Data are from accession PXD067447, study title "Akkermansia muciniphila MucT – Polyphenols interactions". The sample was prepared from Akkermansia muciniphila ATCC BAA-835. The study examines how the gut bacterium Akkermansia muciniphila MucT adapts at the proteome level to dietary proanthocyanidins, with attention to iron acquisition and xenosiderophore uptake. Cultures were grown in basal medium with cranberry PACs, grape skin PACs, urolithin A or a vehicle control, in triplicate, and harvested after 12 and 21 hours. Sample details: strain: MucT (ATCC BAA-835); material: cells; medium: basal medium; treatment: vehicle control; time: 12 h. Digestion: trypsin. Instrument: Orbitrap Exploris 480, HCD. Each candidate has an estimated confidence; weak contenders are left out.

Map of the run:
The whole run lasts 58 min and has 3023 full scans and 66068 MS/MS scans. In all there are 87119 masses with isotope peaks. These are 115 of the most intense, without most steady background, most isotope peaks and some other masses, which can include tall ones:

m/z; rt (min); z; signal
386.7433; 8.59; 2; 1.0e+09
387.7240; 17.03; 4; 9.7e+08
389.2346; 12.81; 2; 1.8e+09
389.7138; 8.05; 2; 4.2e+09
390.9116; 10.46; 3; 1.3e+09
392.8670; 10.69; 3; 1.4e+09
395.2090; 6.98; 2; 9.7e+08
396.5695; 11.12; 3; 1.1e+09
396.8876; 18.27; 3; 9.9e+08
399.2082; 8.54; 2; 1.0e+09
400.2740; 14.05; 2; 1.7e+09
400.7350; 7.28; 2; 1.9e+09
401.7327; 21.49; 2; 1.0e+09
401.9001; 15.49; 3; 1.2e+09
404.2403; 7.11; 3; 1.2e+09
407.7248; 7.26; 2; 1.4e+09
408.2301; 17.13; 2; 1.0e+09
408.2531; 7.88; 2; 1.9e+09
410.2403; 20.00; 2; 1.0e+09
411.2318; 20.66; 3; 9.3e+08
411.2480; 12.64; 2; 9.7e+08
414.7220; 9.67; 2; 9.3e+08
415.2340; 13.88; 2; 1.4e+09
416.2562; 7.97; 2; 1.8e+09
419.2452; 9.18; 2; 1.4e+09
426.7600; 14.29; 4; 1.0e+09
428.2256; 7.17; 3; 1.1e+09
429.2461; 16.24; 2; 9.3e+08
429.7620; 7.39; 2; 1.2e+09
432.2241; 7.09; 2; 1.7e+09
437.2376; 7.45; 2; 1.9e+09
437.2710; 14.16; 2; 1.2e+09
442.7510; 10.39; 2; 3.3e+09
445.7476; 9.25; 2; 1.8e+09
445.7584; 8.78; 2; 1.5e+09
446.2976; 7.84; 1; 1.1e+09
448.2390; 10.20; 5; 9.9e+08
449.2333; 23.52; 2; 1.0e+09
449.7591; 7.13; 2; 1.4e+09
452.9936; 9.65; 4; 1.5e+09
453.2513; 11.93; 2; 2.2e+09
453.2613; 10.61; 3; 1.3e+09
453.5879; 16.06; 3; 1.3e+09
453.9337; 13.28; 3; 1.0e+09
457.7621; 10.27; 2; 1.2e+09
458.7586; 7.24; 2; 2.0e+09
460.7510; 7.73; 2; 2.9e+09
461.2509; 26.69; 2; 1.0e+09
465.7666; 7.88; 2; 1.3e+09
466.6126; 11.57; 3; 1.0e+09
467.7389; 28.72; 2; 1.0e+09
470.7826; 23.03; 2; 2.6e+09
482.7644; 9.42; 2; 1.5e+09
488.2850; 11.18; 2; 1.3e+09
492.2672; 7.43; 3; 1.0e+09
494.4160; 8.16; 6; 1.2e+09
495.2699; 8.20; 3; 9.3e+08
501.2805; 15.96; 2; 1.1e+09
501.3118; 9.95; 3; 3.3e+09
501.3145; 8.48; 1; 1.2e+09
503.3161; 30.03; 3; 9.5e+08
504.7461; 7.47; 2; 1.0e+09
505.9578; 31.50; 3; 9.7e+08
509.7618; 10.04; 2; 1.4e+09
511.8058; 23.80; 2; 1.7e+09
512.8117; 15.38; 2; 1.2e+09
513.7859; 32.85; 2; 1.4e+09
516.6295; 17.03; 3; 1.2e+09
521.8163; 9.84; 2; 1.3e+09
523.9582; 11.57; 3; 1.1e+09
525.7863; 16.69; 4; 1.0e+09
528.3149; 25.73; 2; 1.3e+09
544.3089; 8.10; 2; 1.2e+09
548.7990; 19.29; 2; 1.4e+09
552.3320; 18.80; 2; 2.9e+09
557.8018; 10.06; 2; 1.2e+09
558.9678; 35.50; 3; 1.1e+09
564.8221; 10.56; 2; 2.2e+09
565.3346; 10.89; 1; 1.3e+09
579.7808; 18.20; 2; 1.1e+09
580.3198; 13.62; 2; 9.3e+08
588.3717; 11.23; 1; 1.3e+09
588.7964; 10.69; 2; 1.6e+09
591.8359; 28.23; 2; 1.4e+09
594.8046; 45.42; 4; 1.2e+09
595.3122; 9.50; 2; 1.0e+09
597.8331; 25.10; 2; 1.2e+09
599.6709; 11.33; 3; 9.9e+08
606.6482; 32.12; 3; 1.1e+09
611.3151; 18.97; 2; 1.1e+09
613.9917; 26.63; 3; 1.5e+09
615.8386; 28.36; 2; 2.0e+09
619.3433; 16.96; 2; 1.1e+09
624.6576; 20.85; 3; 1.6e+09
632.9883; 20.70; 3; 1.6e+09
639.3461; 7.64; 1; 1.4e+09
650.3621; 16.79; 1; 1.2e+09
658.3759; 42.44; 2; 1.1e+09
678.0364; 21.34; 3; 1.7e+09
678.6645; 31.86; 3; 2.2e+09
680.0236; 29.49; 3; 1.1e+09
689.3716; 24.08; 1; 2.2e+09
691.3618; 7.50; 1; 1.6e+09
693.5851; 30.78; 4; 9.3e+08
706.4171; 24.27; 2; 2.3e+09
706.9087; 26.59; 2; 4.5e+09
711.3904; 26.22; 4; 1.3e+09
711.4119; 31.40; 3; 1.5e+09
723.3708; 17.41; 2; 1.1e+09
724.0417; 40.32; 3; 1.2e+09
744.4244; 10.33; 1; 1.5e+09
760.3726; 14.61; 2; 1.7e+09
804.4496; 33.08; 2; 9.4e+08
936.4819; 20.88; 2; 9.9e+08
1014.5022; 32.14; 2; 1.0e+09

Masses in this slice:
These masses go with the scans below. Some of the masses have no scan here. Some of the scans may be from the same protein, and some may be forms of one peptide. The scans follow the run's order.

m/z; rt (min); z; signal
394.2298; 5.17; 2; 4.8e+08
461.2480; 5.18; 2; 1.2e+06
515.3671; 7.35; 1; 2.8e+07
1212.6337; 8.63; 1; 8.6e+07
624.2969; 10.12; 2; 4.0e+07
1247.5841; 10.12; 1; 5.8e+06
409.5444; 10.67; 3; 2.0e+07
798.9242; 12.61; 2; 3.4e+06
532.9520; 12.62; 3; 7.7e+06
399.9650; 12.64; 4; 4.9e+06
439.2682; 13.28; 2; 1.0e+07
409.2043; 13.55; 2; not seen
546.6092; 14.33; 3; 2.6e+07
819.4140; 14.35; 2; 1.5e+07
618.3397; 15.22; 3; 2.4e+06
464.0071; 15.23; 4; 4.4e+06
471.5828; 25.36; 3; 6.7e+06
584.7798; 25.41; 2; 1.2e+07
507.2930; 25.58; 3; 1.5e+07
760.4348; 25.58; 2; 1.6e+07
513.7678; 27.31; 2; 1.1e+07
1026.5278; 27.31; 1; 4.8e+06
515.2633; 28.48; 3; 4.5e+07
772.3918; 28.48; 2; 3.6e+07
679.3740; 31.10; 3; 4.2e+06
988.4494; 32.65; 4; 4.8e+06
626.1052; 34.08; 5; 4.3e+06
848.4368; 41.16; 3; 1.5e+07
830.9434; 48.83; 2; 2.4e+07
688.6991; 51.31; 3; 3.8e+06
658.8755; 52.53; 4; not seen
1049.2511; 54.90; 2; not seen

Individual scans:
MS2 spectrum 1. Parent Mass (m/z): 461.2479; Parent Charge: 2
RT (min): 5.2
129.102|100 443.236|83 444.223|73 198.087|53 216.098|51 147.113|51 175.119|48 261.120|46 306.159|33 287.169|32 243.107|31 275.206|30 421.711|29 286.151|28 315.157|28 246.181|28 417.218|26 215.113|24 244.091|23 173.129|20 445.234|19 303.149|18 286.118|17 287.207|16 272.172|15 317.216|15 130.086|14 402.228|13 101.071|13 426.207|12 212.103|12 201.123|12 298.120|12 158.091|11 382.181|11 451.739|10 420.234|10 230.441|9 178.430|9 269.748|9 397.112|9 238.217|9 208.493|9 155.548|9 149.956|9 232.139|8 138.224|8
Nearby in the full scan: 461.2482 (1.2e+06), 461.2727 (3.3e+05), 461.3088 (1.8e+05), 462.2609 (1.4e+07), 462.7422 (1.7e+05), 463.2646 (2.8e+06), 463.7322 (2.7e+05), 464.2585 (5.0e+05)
Interpreted peaks: no ion series assigned
Best match: no confident match

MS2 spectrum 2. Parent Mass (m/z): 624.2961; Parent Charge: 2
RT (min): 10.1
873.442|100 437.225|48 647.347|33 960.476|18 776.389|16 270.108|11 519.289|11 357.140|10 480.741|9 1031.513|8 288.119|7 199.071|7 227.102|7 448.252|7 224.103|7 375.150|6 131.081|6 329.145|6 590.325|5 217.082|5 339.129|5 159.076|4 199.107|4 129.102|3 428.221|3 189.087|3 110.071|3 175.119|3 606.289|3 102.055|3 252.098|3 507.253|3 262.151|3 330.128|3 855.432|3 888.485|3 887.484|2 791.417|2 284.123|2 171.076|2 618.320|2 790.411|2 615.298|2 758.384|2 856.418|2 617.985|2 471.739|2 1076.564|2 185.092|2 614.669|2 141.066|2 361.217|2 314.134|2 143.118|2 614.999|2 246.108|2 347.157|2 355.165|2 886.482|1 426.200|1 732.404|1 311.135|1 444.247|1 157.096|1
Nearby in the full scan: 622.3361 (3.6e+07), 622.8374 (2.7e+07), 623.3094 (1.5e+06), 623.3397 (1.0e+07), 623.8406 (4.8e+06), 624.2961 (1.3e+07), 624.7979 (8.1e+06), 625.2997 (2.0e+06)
Interpreted peaks: 175.119 (y1); 262.151 (y2); 361.217 (y3); 448.252 (y4); 519.289 (y5); 590.325 (y6); 647.347 (y7); 776.389 (y8); 873.442 (y9); 437.225 (y9++); 960.476 (y10); 480.741 (y10++); 1031.513 (y11); 217.082 (b2); 288.119 (b3); 375.150 (b4); 758.384 (y8-H2O); 855.432 (y9-H2O); 856.418 (y9-NH3); 428.221 (y9-H2O++); 471.739 (y10-H2O++); 507.253 (y11-H2O++); 199.071 (b2-H2O); 270.108 (b3-H2O); 357.140 (b4-H2O); 102.055 (a1); 189.087 (a2); 347.157 (a4); 131.081 (int. SA-CO); 141.066 (int. SA-H2O); 157.096 (int. SP-CO); 159.076 (int. SA); 185.092 (int. SP); 199.107 (int. PE-CO); 227.102 (int. PE); 246.108 (int. SAS); 284.123 (int. PEG); 314.134 (int. SPE); 329.145 (int. EGAA); 426.200 (int. PEGAA)
Best match: ESASPEGAASVSR, probability 0.99

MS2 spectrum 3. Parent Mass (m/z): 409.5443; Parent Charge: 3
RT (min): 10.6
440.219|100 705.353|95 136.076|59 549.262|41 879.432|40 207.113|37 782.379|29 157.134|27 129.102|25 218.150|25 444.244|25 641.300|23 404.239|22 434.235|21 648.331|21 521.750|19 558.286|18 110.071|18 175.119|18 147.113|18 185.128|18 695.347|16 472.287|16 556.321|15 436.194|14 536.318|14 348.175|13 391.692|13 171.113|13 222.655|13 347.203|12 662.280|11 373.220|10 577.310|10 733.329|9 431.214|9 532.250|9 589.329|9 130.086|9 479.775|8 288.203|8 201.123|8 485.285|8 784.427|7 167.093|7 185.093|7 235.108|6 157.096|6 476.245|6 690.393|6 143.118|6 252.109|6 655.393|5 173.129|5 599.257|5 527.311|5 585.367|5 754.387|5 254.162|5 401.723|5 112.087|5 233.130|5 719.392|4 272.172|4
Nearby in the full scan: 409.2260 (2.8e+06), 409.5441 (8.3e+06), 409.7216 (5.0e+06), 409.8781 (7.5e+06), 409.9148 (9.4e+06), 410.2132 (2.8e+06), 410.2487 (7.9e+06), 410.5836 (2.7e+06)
Interpreted peaks: 147.113 (y1); 218.150 (y2); 444.244 (y4); 558.286 (y5); 695.347 (y6); 348.175 (y6++); 782.379 (y7); 391.692 (y7++); 879.432 (y8); 440.219 (y8++); 521.750 (y9++); 185.128 (b2); 129.102 (y1-H2O); 130.086 (y1-NH3); 201.123 (y2-NH3); 431.214 (y8-H2O++); 532.250 (b10-NH3++); 157.134 (a2); 157.096 (int. PS-CO); 185.093 (int. PS); 207.113 (int. AY-CO); 235.108 (int. AY); 252.109 (int. HN); 436.194 (int. PSHN); 110.071 (immonium H); 136.076 (immonium Y)
Best match: IAYPSHNPEAK, probability 0.99
Another precursor seems to contribute: IGVDSATR [z=2] - 171.113 (b2); 175.119 (y1); 347.203 (y3); 434.235 (y4); 549.262 (y5); 648.331 (y6); 705.353 (y7)

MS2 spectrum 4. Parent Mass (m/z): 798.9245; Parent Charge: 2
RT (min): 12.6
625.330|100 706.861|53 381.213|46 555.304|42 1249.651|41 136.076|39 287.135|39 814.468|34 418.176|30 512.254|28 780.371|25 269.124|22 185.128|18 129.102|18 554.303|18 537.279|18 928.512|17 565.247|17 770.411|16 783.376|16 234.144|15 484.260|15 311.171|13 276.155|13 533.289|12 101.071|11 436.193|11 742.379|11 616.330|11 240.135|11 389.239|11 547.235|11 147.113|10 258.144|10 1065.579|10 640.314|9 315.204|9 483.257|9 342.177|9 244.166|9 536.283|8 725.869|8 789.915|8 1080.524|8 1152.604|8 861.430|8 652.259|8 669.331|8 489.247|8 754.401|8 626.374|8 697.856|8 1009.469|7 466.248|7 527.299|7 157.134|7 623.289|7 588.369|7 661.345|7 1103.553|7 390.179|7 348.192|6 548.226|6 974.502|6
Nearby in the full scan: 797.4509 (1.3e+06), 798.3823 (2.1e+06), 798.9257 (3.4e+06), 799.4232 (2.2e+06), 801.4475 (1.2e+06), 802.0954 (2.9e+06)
Against scan 3, the neutral mass is about 370.22 Da heavier. Shared peaks include scan 3's b2 and y1. Shifted by that mass, divided by the ion's charge: scan 3's y2 to 588.369 (y5 here), y4 to 814.468 (y7 here), y5 to 928.512 (y8 here), y6 to 1065.579 (y9 here), y6++ to 533.289 (y9++ here).
Interpreted peaks: 147.113 (y1); 276.155 (y2); 389.239 (y3); 588.369 (y5); 814.468 (y7); 928.512 (y8); 1065.579 (y9); 533.289 (y9++); 1152.604 (y10); 1249.651 (y11); 625.330 (y11++); 706.861 (y12++); 742.379 (y13++); 185.128 (b2); 348.192 (b3); 669.331 (b6); 783.376 (b7); 1009.469 (b9); 1080.524 (b10); 661.345 (b12++); 725.869 (b13++); 129.102 (y1-H2O); 258.144 (y2-H2O); 616.330 (y11-H2O++); 697.856 (y12-H2O++); 157.134 (a2); 789.915 (parent-H2O++); 436.193 (int. PSHN); 136.076 (immonium Y)
Best match: IAYPSHNPEAKIEK, probability 0.99

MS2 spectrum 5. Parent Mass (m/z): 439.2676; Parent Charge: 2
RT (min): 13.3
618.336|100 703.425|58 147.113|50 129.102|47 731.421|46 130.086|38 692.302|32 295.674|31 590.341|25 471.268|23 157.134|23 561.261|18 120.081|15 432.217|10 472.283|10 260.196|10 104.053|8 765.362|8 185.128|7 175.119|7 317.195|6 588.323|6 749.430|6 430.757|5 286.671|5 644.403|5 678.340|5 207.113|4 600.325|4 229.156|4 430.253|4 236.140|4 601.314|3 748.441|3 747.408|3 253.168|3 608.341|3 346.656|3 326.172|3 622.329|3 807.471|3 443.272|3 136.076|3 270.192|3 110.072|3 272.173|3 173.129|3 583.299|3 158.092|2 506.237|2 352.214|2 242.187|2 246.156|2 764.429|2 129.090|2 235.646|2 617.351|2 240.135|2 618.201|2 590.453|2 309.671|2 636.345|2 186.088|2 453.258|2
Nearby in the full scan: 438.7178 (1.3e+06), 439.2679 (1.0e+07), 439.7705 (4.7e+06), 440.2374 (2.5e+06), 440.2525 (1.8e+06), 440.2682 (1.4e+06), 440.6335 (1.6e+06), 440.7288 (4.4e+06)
Interpreted peaks: 147.113 (y1); 260.196 (y2); 608.341 (y5); 270.192 (b2); 471.268 (b4); 236.140 (b4++); 618.336 (b5); 309.671 (b5++); 731.421 (b6); 129.102 (y1-H2O); 130.086 (y1-NH3); 242.187 (y2-H2O); 747.408 (y6-NH3); 253.168 (b2-NH3); 453.258 (b4-H2O); 600.325 (b5-H2O); 601.314 (b5-NH3); 443.272 (a4); 590.341 (a5); 703.425 (a6); 430.757 (parent-NH3++); 120.081 (immonium F)
Best match: IRNSFIK, probability 0.98

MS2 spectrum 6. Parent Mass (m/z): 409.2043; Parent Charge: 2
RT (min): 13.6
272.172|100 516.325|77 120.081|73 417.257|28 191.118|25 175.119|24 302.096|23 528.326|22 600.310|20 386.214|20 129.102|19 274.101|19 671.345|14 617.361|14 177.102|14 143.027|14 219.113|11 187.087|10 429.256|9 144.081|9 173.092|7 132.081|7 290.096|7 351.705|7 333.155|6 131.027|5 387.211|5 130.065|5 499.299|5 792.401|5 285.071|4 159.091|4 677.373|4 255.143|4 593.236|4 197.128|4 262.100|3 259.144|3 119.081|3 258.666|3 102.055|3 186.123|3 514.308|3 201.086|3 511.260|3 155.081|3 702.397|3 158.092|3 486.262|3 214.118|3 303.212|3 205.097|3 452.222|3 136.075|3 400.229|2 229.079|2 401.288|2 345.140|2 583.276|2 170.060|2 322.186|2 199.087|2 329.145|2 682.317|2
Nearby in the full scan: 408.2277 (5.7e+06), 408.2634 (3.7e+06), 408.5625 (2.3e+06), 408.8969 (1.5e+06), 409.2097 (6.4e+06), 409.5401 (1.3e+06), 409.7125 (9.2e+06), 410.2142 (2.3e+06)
Interpreted peaks: no ion series assigned
Best match: no peptide assigned

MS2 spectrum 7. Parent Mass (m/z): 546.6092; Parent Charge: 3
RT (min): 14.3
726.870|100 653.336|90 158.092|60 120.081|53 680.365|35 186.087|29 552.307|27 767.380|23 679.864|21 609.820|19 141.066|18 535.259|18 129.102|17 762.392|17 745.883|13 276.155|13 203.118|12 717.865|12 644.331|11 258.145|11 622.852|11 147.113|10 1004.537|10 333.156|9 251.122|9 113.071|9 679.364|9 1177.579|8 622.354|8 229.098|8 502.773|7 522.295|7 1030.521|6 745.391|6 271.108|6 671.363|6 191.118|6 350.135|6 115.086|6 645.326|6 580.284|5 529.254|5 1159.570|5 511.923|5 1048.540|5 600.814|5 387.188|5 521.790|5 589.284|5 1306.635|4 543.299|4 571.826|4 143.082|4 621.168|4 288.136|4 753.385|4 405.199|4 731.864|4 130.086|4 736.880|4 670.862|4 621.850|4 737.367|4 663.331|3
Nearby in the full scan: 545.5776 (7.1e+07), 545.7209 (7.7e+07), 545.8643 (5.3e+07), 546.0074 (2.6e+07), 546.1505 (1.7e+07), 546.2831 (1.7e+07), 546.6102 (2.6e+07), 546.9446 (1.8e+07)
Interpreted peaks: 147.113 (y1); 276.155 (y2); 405.199 (y3); 1004.537 (y8); 502.773 (y8++); 552.307 (y9++); 609.820 (y10++); 653.336 (y11++); 726.870 (y12++); 762.392 (y13++); 186.087 (b2); 333.156 (b3); 129.102 (y1-H2O); 130.086 (y1-NH3); 258.145 (y2-H2O); 387.188 (y3-H2O); 644.331 (y5-H2O); 543.299 (y9-H2O++); 600.814 (y10-H2O++); 717.865 (y12-H2O++); 753.385 (y13-H2O++); 158.092 (a2); 350.135 (int. FSD); 120.081 (immonium F)
Best match: NAFSDVSVREKEEK, probability 0.99

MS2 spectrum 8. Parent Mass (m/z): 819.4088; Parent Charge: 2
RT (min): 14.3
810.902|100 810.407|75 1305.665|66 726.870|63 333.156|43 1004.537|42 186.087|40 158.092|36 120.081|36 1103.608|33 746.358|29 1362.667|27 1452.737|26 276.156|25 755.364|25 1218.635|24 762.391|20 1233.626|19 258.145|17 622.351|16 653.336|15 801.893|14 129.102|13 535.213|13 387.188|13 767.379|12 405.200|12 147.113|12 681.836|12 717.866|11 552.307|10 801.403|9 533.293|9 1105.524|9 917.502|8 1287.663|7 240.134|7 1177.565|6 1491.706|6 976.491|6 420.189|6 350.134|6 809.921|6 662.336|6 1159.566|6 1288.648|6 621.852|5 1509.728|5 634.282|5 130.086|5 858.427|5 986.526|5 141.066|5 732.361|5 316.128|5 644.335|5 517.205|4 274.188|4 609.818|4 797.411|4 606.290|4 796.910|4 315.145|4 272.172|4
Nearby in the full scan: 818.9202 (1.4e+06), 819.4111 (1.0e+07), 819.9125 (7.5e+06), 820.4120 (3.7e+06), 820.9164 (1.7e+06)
The same neutral mass as scan 7, in a different charge state and at about the same time. Shared peaks include that scan's y2, y3, y8, y9++, y10++, y11++, y12++ and y13++.
Interpreted peaks: 147.113 (y1); 276.156 (y2); 405.200 (y3); 533.293 (y4); 662.336 (y5); 917.502 (y7); 1004.537 (y8); 1103.608 (y9); 552.307 (y9++); 1218.635 (y10); 609.818 (y10++); 1305.665 (y11); 653.336 (y11++); 1452.737 (y12); 726.870 (y12++); 762.391 (y13++); 186.087 (b2); 333.156 (b3); 420.189 (b4); 535.213 (b5); 634.282 (b6); 976.491 (b9); 1105.524 (b10); 1233.626 (b11); 1362.667 (b12); 681.836 (b12++); 1491.706 (b13); 746.358 (b13++); 129.102 (y1-H2O); 130.086 (y1-NH3); 258.145 (y2-H2O); 387.188 (y3-H2O); 801.403 (y6-NH3); 986.526 (y8-H2O); 1287.663 (y11-H2O); 1288.648 (y11-NH3); 717.866 (y12-H2O++); 315.145 (b3-H2O); 316.128 (b3-NH3); 517.205 (b5-H2O); 158.092 (a2); 606.290 (a6); 810.407 (parent-H2O++); 810.902 (parent-NH3++); 350.134 (int. FSD); 120.081 (immonium F)
Best match: NAFSDVSVREKEEK, probability 0.99

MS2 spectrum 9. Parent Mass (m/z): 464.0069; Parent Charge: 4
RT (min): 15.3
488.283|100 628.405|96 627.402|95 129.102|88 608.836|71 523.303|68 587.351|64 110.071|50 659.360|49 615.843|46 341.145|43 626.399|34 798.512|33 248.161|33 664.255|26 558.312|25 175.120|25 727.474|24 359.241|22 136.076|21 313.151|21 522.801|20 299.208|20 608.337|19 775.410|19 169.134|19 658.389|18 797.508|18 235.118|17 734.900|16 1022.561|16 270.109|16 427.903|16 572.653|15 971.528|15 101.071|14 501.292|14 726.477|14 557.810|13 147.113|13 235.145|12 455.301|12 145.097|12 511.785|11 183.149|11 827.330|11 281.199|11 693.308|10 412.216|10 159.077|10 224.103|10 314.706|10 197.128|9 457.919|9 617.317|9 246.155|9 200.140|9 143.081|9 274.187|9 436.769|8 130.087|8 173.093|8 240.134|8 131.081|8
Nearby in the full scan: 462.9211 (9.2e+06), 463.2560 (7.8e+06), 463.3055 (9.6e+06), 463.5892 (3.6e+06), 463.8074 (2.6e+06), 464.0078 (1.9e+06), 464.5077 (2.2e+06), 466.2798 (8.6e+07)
Interpreted peaks: 147.113 (y1); 248.161 (y2); 1022.561 (y9); 511.785 (y9++); 572.653 (y16+++); 235.118 (b2); 129.102 (y1-H2O); 130.087 (y1-NH3); 173.093 (y3-H2O++); 617.317 (b6-H2O); 101.071 (immonium Q); 110.071 (immonium H)
Best match: HPGSQKPVSGVIRFDTK, probability 0.90

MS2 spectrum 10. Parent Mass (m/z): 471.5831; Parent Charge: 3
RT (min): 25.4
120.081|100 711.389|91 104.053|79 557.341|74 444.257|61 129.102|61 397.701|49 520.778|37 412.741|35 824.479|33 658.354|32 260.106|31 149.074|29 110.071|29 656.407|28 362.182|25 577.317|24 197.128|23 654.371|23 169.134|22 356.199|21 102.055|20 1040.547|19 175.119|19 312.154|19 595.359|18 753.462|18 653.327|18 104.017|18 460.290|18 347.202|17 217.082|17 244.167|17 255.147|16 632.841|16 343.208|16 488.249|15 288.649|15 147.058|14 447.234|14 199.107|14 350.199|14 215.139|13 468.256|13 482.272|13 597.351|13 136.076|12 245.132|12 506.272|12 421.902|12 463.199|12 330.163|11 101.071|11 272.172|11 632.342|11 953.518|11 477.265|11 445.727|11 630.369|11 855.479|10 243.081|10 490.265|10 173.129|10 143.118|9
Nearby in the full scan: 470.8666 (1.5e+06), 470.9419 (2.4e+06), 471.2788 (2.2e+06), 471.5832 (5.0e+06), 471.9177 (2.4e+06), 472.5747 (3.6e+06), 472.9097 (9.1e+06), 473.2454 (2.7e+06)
Interpreted peaks: 175.119 (y1); 347.202 (y3); 460.290 (y4); 597.351 (y5); 654.371 (y6); 711.389 (y7); 356.199 (y7++); 824.479 (y8); 412.741 (y8++); 953.518 (y9); 477.265 (y9++); 1040.547 (y10); 520.778 (y10++); 577.317 (y11++); 260.106 (b2); 468.256 (y9-H2O++); 632.342 (y12-H2O++); 632.841 (y12-NH3++); 243.081 (b2-NH3); 101.071 (immonium Q); 102.055 (immonium E); 104.053 (immonium M); 110.071 (immonium H)
Best match: MQLSEIGGHLTAR, probability 0.99
Another precursor seems to contribute: VKDFPAPVLTAPR [z=3] - 272.172 (y2); 343.208 (y3); 444.257 (y4); 490.265 (b4); 557.341 (y5); 656.407 (y6); 658.354 (b6); 753.462 (y7)

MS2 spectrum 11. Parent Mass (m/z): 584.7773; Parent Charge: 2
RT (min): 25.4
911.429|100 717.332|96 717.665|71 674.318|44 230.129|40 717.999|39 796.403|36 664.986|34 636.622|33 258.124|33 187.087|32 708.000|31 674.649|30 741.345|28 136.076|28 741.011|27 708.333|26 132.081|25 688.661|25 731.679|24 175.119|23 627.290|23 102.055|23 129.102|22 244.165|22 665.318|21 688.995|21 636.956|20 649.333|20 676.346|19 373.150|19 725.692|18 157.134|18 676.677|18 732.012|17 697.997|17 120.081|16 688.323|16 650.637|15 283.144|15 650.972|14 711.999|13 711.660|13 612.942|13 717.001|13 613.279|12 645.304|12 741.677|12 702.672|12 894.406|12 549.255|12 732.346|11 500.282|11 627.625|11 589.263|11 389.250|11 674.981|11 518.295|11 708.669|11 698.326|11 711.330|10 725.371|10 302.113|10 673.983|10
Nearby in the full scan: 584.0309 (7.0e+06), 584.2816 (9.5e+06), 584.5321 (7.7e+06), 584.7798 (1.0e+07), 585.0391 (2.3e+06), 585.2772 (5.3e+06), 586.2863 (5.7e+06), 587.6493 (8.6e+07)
Interpreted peaks: 389.250 (y3); 518.295 (y4); 649.333 (y5); 796.403 (y6); 911.429 (y7); 549.255 (y8++); 258.124 (b2); 373.150 (b3); 129.102 (y1-H2O); 500.282 (y4-H2O); 894.406 (y7-NH3); 230.129 (a2); 102.055 (immonium E); 120.081 (immonium F)
Best match: AWDFMENKK, probability 0.99

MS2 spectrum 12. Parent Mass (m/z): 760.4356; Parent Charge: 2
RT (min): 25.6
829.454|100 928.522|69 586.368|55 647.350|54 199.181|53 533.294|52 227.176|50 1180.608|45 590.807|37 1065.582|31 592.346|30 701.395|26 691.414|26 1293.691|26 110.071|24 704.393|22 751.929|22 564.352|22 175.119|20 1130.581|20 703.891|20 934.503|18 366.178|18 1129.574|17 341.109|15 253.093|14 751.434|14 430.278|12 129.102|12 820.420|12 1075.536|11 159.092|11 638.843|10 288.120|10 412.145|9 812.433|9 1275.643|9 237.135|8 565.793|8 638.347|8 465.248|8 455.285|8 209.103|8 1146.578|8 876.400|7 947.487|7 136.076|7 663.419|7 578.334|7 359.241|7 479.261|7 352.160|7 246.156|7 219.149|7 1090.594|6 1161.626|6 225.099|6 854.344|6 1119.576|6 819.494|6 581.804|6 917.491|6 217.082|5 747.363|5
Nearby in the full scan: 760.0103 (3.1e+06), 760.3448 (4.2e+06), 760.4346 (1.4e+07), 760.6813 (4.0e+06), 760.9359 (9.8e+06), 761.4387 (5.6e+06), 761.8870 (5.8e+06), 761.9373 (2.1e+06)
Interpreted peaks: 175.119 (y1); 246.156 (y2); 359.241 (y3); 430.278 (y4); 586.368 (y6); 701.395 (y7); 829.454 (y8); 928.522 (y9); 1065.582 (y10); 533.294 (y10++); 1180.608 (y11); 590.807 (y11++); 1293.691 (y12); 647.350 (y12++); 703.891 (y13++); 227.176 (b2); 455.285 (b4); 592.346 (b5); 691.414 (b6); 934.503 (b8); 1090.594 (b10); 1161.626 (b11); 812.433 (y8-NH3); 581.804 (y11-H2O++); 638.347 (y12-H2O++); 638.843 (y12-NH3++); 199.181 (a2); 564.352 (a5); 663.419 (a6); 751.434 (parent-H2O++); 225.099 (int. DH-CO); 237.135 (int. HV); 253.093 (int. DH); 352.160 (int. DHV); 366.178 (int. IDH); 465.248 (int. IDHV); 479.261 (int. IIDH); 110.071 (immonium H); 704.393 (y13++ 13C); 751.929 (parent-H2O++ 13C)
Best match: IIIDHVQDGVALAR, probability 0.99

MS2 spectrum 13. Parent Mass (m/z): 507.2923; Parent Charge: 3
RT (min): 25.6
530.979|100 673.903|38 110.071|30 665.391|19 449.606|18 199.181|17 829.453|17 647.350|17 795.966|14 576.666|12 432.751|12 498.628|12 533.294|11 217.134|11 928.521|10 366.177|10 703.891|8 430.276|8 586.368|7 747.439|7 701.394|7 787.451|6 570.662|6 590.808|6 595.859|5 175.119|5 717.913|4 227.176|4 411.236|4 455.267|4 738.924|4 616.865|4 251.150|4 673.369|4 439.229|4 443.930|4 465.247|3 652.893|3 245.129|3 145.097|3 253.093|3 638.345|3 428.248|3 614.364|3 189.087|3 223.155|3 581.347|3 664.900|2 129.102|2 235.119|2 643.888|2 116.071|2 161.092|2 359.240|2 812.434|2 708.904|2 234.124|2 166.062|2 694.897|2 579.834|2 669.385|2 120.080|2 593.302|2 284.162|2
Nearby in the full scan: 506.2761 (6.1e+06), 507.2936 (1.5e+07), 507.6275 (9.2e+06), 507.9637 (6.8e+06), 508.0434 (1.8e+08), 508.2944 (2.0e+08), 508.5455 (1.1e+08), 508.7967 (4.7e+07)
The same neutral mass as scan 12, at another charge and at about the same time. The peaks in common include that scan's y6, y7, y8, y9, y10++, y11++, y12++ and y13++.
Interpreted peaks: 175.119 (y1); 359.240 (y3); 430.276 (y4); 586.368 (y6); 701.394 (y7); 829.453 (y8); 928.521 (y9); 533.294 (y10++); 590.808 (y11++); 647.350 (y12++); 703.891 (y13++); 227.176 (b2); 812.434 (y8-NH3); 638.345 (y12-H2O++); 199.181 (a2); 366.177 (int. IDH); 465.247 (int. IDHV); 110.071 (immonium H)
Best match: IIIDHVQDGVALAR, probability 0.99

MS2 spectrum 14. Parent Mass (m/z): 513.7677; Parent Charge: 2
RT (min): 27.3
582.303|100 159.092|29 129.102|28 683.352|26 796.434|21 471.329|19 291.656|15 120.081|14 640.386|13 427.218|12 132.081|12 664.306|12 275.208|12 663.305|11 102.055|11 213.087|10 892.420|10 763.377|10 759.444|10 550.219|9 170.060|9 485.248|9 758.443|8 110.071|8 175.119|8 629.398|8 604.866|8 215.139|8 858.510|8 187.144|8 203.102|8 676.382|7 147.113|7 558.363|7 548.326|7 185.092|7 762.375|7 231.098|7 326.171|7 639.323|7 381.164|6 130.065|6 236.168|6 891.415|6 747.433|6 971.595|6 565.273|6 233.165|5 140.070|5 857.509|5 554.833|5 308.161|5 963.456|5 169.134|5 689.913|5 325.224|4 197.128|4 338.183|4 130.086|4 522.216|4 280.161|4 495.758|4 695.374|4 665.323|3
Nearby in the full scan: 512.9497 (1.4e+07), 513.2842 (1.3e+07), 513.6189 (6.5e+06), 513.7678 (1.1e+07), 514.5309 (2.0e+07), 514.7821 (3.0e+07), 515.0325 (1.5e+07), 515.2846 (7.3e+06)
Interpreted peaks: 175.119 (y1); 338.183 (y2); 485.248 (y3); 582.303 (y4); 291.656 (y4++); 683.352 (y5); 796.434 (y6); 231.098 (b2); 565.273 (y4-NH3); 213.087 (b2-H2O); 326.171 (b3-H2O); 427.218 (b4-H2O); 102.055 (a1); 203.102 (a2); 120.081 (immonium F)
Best match: ETLTPFYR, probability 0.99
Another precursor seems to contribute: WGWHLVEASPVKK [z=3] - 147.113 (y1); 275.208 (y2); 471.329 (y4); 558.363 (y5); 629.398 (y6); 758.443 (y7); 857.509 (y8)

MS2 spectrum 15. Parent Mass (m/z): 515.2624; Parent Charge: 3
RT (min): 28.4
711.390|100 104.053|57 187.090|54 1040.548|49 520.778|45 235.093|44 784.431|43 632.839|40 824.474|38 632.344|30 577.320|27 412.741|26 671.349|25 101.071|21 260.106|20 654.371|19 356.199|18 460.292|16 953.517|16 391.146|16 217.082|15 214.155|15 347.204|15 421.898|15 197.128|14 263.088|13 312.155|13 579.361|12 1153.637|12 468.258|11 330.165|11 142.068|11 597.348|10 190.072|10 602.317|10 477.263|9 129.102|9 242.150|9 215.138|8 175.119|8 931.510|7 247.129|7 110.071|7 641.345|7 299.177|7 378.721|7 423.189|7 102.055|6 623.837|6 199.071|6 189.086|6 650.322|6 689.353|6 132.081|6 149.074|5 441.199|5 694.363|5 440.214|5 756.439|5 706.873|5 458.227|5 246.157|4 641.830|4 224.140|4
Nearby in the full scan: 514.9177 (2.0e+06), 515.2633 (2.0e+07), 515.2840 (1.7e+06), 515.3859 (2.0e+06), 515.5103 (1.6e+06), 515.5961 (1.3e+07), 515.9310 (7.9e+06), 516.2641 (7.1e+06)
Against scan 10, the neutral mass is about 131.04 Da heavier. The peaks in common include scan 10's y7++, y8, y8++, y9, y9++, y10, y10++ and y11++. Moved by the same mass: scan 10's b2 to 391.146 (b3 here).
Interpreted peaks: 175.119 (y1); 246.157 (y2); 347.204 (y3); 460.292 (y4); 597.348 (y5); 299.177 (y5++); 654.371 (y6); 711.390 (y7); 356.199 (y7++); 824.474 (y8); 412.741 (y8++); 953.517 (y9); 477.263 (y9++); 1040.548 (y10); 520.778 (y10++); 1153.637 (y11); 577.320 (y11++); 641.345 (y12++); 706.873 (y13++); 263.088 (b2); 391.146 (b3); 694.363 (y7-NH3); 468.258 (y9-H2O++); 632.344 (y12-H2O++); 632.839 (y12-NH3++); 235.093 (a2); 189.086 (int. SE-CO); 197.128 (int. LT-H2O); 199.071 (int. SE-H2O); 214.155 (int. QL-CO); 215.138 (int. LT); 217.082 (int. SE); 242.150 (int. QL); 260.106 (int. MQ); 312.155 (int. LSE-H2O); 330.165 (int. LSE); 458.227 (int. QLSE); 101.071 (immonium Q); 102.055 (immonium E); 104.053 (immonium M); 110.071 (immonium H)
Best match: MMQLSEIGGHLTAR, probability 0.99

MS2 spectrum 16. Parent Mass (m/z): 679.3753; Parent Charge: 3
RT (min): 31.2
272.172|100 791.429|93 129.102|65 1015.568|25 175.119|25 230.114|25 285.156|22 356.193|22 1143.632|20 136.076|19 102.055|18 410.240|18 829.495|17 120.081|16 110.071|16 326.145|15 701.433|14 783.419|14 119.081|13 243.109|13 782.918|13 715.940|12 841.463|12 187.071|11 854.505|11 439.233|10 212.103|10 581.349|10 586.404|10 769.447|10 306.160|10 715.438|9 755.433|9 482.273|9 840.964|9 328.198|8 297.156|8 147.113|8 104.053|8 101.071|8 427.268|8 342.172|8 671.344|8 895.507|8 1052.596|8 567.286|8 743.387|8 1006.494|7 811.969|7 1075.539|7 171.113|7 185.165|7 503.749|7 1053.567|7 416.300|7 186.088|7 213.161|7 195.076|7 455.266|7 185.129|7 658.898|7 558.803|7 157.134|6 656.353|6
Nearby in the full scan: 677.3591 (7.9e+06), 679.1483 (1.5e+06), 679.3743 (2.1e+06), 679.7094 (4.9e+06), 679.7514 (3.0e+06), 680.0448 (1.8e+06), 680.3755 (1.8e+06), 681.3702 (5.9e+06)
Interpreted peaks: 175.119 (y1); 416.300 (y3); 586.404 (y5); 701.433 (y6); 829.495 (y7); 1015.568 (y8); 1143.632 (y9); 791.429 (y13++); 840.964 (y14++); 171.113 (b2); 285.156 (b3); 356.193 (b4); 455.266 (b5); 782.918 (y13-NH3++); 328.198 (a4); 427.268 (a5); 243.109 (int. GNA); 326.145 (int. PNN); 439.233 (int. PNNL); 567.286 (int. PNNLQ); 101.071 (immonium Q); 783.419 (y13-NH3++ 13C); 841.463 (y14++ 13C)
Best match: LGNAVPNNLQWQDAVKLR, probability 0.99

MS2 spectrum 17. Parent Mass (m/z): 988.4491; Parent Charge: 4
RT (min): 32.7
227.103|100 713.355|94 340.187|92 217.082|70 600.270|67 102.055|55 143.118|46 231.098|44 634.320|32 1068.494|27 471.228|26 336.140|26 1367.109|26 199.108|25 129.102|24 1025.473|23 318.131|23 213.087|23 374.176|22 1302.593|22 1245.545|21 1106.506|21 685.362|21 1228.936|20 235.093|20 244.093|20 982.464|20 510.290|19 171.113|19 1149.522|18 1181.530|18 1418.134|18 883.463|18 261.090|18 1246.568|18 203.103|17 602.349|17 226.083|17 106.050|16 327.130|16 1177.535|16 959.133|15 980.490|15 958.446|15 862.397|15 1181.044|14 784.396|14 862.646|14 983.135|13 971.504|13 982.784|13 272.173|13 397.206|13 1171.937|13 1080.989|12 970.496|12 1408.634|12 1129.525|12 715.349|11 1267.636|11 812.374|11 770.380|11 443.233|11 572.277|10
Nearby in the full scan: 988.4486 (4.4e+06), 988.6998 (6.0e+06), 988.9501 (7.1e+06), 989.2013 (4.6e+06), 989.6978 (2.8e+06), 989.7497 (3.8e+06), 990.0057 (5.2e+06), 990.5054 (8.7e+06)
Interpreted peaks: 106.050 (y1); 235.093 (y2); 336.140 (y3); 171.113 (b2); 397.206 (b4); 510.290 (b5); 770.380 (b7); 883.463 (b8); 217.082 (y2-H2O); 318.131 (y3-H2O); 143.118 (a2); 102.055 (immonium E)
Best match: AVPEIMELPDAGTLQEGKSTETEMKNGADAEENETES, probability 0.60

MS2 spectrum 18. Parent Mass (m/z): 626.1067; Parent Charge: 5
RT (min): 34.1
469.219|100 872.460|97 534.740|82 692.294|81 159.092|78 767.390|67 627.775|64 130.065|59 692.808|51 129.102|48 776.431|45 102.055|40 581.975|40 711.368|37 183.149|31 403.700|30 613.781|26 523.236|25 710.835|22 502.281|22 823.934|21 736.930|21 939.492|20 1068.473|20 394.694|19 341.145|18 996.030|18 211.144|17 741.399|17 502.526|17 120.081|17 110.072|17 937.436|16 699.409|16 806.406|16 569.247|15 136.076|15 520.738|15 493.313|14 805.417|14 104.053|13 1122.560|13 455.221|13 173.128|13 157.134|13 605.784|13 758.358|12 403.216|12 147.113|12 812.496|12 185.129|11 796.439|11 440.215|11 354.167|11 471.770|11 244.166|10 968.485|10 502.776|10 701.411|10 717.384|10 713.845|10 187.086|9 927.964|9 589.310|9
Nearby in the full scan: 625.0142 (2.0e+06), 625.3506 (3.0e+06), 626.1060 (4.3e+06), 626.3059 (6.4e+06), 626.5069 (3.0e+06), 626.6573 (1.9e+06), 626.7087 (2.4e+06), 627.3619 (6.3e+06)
Interpreted peaks: 147.113 (y1); 493.313 (y4); 776.431 (y7); 939.492 (y8); 589.310 (y10++); 767.390 (y13++); 823.934 (y14++); 872.460 (y15++); 581.975 (y15+++); 523.236 (b4); 354.167 (b6++); 403.700 (b7++); 937.436 (b8); 469.219 (b8++); 1068.473 (b9); 534.740 (b9++); 627.775 (b10++); 692.294 (b11++); 129.102 (y1-H2O); 927.964 (y16-H2O++); 394.694 (b7-H2O++); 183.149 (int. PI-CO); 211.144 (int. PI); 102.055 (immonium E); 104.053 (immonium M); 110.072 (immonium H); 120.081 (immonium F); 136.076 (immonium Y); 159.092 (immonium W)
Best match: DRNHPSVMMWEPILNETHYPADFAKK, probability 0.99

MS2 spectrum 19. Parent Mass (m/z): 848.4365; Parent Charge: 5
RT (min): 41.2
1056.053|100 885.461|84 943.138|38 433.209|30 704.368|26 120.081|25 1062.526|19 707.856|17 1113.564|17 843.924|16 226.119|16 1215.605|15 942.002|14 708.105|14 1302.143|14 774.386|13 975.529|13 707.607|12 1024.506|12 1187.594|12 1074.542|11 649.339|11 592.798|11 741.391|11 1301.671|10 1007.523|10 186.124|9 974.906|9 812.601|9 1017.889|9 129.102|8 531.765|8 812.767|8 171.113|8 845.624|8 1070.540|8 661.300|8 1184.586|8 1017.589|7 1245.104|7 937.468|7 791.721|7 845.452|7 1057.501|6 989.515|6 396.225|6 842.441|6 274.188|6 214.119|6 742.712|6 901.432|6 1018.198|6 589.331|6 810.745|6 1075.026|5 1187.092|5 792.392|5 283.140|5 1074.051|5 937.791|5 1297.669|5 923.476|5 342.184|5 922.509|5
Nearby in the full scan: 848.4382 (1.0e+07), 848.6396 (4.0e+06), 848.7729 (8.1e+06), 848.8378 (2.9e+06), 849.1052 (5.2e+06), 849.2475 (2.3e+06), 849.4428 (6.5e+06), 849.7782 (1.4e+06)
Interpreted peaks: no ion series assigned
Best match: no peptide assigned
A peptide near this m/z would explain some peaks: IGFDPMLPGFRHLPFNDLETAR [z=3] - 171.113 (b2); 433.209 (b4); 589.331 (y5); 661.300 (b6); 774.386 (b7); 1062.526 (y9)

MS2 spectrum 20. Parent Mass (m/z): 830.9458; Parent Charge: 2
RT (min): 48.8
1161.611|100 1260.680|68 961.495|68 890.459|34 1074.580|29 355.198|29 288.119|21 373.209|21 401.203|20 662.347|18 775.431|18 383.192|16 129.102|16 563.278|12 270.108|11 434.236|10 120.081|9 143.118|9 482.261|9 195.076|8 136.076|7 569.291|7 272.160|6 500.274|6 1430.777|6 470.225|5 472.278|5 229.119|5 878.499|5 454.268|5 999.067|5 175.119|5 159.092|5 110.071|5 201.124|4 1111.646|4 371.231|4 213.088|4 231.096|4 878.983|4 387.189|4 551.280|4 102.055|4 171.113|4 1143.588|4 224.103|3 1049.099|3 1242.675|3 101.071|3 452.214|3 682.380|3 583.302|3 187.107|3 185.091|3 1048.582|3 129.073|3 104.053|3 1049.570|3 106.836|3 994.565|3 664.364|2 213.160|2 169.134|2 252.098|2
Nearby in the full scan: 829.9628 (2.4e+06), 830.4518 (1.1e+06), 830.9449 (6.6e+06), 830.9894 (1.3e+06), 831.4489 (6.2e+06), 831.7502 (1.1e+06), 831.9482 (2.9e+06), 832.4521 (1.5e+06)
Interpreted peaks: 175.119 (y1); 434.236 (y4); 563.278 (y5); 662.347 (y6); 775.431 (y7); 890.459 (y8); 961.495 (y9); 1074.580 (y10); 1161.611 (y11); 1260.680 (y12); 1430.777 (y14); 231.096 (b2); 288.119 (b3); 401.203 (b4); 500.274 (b5); 1242.675 (y12-H2O); 213.088 (b2-H2O); 270.108 (b3-H2O); 383.192 (b4-H2O); 482.261 (b5-H2O); 569.291 (b6-H2O); 682.380 (b7-H2O); 102.055 (a1); 373.209 (a4); 472.278 (a5); 143.118 (int. GI-CO); 171.113 (int. GI); 187.107 (int. VS); 201.124 (int. SL); 213.160 (int. IV); 229.119 (int. DI); 272.160 (int. TGI); 371.231 (int. TGIV); 387.189 (int. SLAD)
Best match: ETGIVSLADIVESATR, probability 0.99

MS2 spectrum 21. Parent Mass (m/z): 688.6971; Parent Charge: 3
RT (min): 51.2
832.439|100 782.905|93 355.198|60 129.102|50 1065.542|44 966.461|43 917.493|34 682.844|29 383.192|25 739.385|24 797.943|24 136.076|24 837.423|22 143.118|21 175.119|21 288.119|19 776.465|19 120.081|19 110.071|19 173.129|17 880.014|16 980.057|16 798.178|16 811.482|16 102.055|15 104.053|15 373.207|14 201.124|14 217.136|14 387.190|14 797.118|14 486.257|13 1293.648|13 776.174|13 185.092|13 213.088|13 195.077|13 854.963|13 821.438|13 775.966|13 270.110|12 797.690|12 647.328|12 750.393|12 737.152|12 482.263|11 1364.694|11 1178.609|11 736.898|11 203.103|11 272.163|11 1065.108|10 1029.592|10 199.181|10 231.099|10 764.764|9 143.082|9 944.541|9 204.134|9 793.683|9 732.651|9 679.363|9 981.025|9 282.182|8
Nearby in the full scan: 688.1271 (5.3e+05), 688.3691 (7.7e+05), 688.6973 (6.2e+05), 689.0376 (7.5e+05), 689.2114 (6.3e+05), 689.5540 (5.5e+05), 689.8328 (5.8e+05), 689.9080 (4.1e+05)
Compared with scan 20, this peptide measures about 403.19 Da heavier. Recurring here: that scan's b2 and b3. Moved by the same mass: scan 20's y4 to 837.423 (y8 here), y5 to 966.461 (y9 here), y6 to 1065.542 (y10 here), y7 to 1178.609 (y11 here), y8 to 1293.648 (y12 here).
Interpreted peaks: 204.134 (y2); 679.363 (y6); 750.393 (y7); 837.423 (y8); 966.461 (y9); 1065.542 (y10); 1178.609 (y11); 1293.648 (y12); 647.328 (y12++); 1364.694 (y13); 682.844 (y13++); 739.385 (y14++); 782.905 (y15++); 832.439 (y16++); 917.493 (y18++); 231.099 (b2); 288.119 (b3); 129.102 (y1-H2O); 213.088 (b2-H2O); 270.110 (b3-H2O); 383.192 (b4-H2O); 482.263 (b5-H2O); 102.055 (a1); 203.103 (a2); 173.129 (int. SL-CO); 201.124 (int. SL); 272.163 (int. TGI); 387.190 (int. SLAD); 104.053 (immonium M)
Best match: ETGIVSLADIVESATRSMGK, probability 0.99

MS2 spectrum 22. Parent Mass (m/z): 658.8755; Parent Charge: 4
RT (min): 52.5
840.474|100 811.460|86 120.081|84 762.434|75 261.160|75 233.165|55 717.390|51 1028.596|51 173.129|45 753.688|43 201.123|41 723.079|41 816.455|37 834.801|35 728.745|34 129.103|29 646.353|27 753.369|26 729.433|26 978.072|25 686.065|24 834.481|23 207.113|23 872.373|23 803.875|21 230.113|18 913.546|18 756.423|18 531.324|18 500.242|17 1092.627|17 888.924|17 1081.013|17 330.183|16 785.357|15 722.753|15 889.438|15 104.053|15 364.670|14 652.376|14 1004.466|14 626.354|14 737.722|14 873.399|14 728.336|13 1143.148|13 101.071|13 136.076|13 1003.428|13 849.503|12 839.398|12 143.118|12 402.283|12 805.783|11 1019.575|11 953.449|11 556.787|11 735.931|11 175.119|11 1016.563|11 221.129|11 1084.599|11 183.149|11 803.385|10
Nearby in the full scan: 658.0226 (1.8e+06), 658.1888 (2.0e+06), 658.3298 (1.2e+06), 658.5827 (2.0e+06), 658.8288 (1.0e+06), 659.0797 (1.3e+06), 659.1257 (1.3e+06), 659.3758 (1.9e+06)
Interpreted peaks: 402.283 (y3); 531.324 (y4); 646.353 (y5); 717.390 (y6); 816.455 (y7); 1016.563 (y9); 735.931 (y13++); 913.546 (y16++); 978.072 (y17++); 652.376 (y17+++); 1028.596 (y18++); 686.065 (y18+++); 1092.627 (y19++); 728.745 (y19+++); 1143.148 (y20++); 762.434 (y20+++); 811.460 (y21+++); 840.474 (y22+++); 201.123 (b2); 129.103 (y1-H2O); 1019.575 (y18-H2O++); 330.183 (b3-H2O); 173.129 (a2); 230.113 (int. TQ); 101.071 (immonium Q); 120.081 (immonium F)
Best match: ISFTQTEELLRKGLSIVADEVRK, probability 0.99

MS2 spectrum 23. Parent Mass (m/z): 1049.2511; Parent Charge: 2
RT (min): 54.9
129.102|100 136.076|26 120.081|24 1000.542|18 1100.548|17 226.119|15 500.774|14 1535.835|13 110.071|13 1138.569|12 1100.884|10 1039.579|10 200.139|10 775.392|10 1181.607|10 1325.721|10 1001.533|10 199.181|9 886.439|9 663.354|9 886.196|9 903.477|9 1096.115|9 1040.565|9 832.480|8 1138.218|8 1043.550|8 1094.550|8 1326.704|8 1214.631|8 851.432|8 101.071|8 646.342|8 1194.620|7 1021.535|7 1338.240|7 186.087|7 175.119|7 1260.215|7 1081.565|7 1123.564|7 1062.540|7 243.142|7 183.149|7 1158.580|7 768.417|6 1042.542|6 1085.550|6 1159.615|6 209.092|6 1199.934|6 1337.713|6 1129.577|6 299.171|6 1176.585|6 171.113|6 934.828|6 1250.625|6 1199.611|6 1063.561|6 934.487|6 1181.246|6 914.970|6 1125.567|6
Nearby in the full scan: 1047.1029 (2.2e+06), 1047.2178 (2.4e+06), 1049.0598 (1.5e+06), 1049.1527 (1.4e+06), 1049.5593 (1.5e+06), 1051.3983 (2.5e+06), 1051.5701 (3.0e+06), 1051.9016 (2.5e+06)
Interpreted peaks: no ion series assigned
Best match: not identified

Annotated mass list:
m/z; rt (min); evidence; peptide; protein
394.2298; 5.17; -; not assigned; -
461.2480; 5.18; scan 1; not assigned; -
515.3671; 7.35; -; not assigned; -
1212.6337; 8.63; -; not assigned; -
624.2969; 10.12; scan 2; ESASPEGAASVSR; Metal dependent phosphohydrolase (B2UMF8)
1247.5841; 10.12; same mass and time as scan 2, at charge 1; ESASPEGAASVSR; Metal dependent phosphohydrolase (B2UMF8)
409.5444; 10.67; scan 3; IAYPSHNPEAK; Metal dependent phosphohydrolase (B2UMF8)
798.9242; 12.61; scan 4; IAYPSHNPEAKIEK; Metal dependent phosphohydrolase (B2UMF8)
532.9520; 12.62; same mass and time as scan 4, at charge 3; IAYPSHNPEAKIEK; Metal dependent phosphohydrolase (B2UMF8)
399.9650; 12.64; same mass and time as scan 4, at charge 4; IAYPSHNPEAKIEK; Metal dependent phosphohydrolase (B2UMF8)
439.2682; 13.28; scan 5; IRNSFIK; Metal dependent phosphohydrolase (B2UMF8)
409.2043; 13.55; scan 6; not assigned; -
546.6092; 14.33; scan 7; NAFSDVSVREKEEK; Metal dependent phosphohydrolase (B2UMF8)
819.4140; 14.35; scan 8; NAFSDVSVREKEEK; Metal dependent phosphohydrolase (B2UMF8)
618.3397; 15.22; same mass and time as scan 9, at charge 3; HPGSQKPVSGVIRFDTK; Glycoside hydrolase family 2 sugar binding (B2UP07)
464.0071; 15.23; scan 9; HPGSQKPVSGVIRFDTK; Glycoside hydrolase family 2 sugar binding (B2UP07)
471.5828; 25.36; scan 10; MQLSEIGGHLTAR; Aminotransferase class I and II (B2UL36)
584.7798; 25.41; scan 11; AWDFMENKK; Glycoside hydrolase family 2 sugar binding (B2UP07)
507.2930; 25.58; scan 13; IIIDHVQDGVALAR; Metal dependent phosphohydrolase (B2UMF8)
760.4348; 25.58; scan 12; IIIDHVQDGVALAR; Metal dependent phosphohydrolase (B2UMF8)
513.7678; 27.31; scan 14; ETLTPFYR; Aminotransferase class I and II (B2UL36)
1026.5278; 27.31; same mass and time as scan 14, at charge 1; ETLTPFYR; Aminotransferase class I and II (B2UL36)
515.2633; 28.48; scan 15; MMQLSEIGGHLTAR; Aminotransferase class I and II (B2UL36)
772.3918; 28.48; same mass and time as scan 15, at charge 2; MMQLSEIGGHLTAR; Aminotransferase class I and II (B2UL36)
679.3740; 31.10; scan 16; LGNAVPNNLQWQDAVKLR; Glycoside hydrolase family 2 sugar binding (B2UP07)
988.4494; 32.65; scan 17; AVPEIMELPDAGTLQEGKSTETEMKNGADAEENETES (uncertain); Metal dependent phosphohydrolase (B2UMF8), if the peptide is right
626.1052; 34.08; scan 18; DRNHPSVMMWEPILNETHYPADFAKK; Glycoside hydrolase family 2 sugar binding (B2UP07)
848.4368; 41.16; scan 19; not assigned; -
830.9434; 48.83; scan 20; ETGIVSLADIVESATR; Metal dependent phosphohydrolase (B2UMF8)
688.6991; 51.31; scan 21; ETGIVSLADIVESATRSMGK; Metal dependent phosphohydrolase (B2UMF8)
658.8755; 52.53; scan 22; ISFTQTEELLRKGLSIVADEVRK; Aminotransferase class I and II (B2UL36)
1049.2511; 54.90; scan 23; not assigned; -

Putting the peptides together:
- Scans 2, 3, 4, 5, 7, 8, 12, 13, 20 and 21: 8 peptides of Metal dependent phosphohydrolase (Amuc_0264, B2UMF8). These scans cover residues 15-27, 361-374, 442-461, 497-503 and 513-540 of its 586 residues. Scan 17 may belong here too.
- Scans 9, 11, 16 and 18: 4 peptides of Glycoside hydrolase family 2 sugar binding (Amuc_0539, B2UP07). These scans cover residues 377-394, 453-478, 698-706 and 833-849 of its 913 residues.
- Scans 10, 14, 15 and 22: 4 peptides of Aminotransferase class I and II (Amuc_1487, B2UL36). These scans cover residues 1-14, 308-315 and 397-419 of its 424 residues.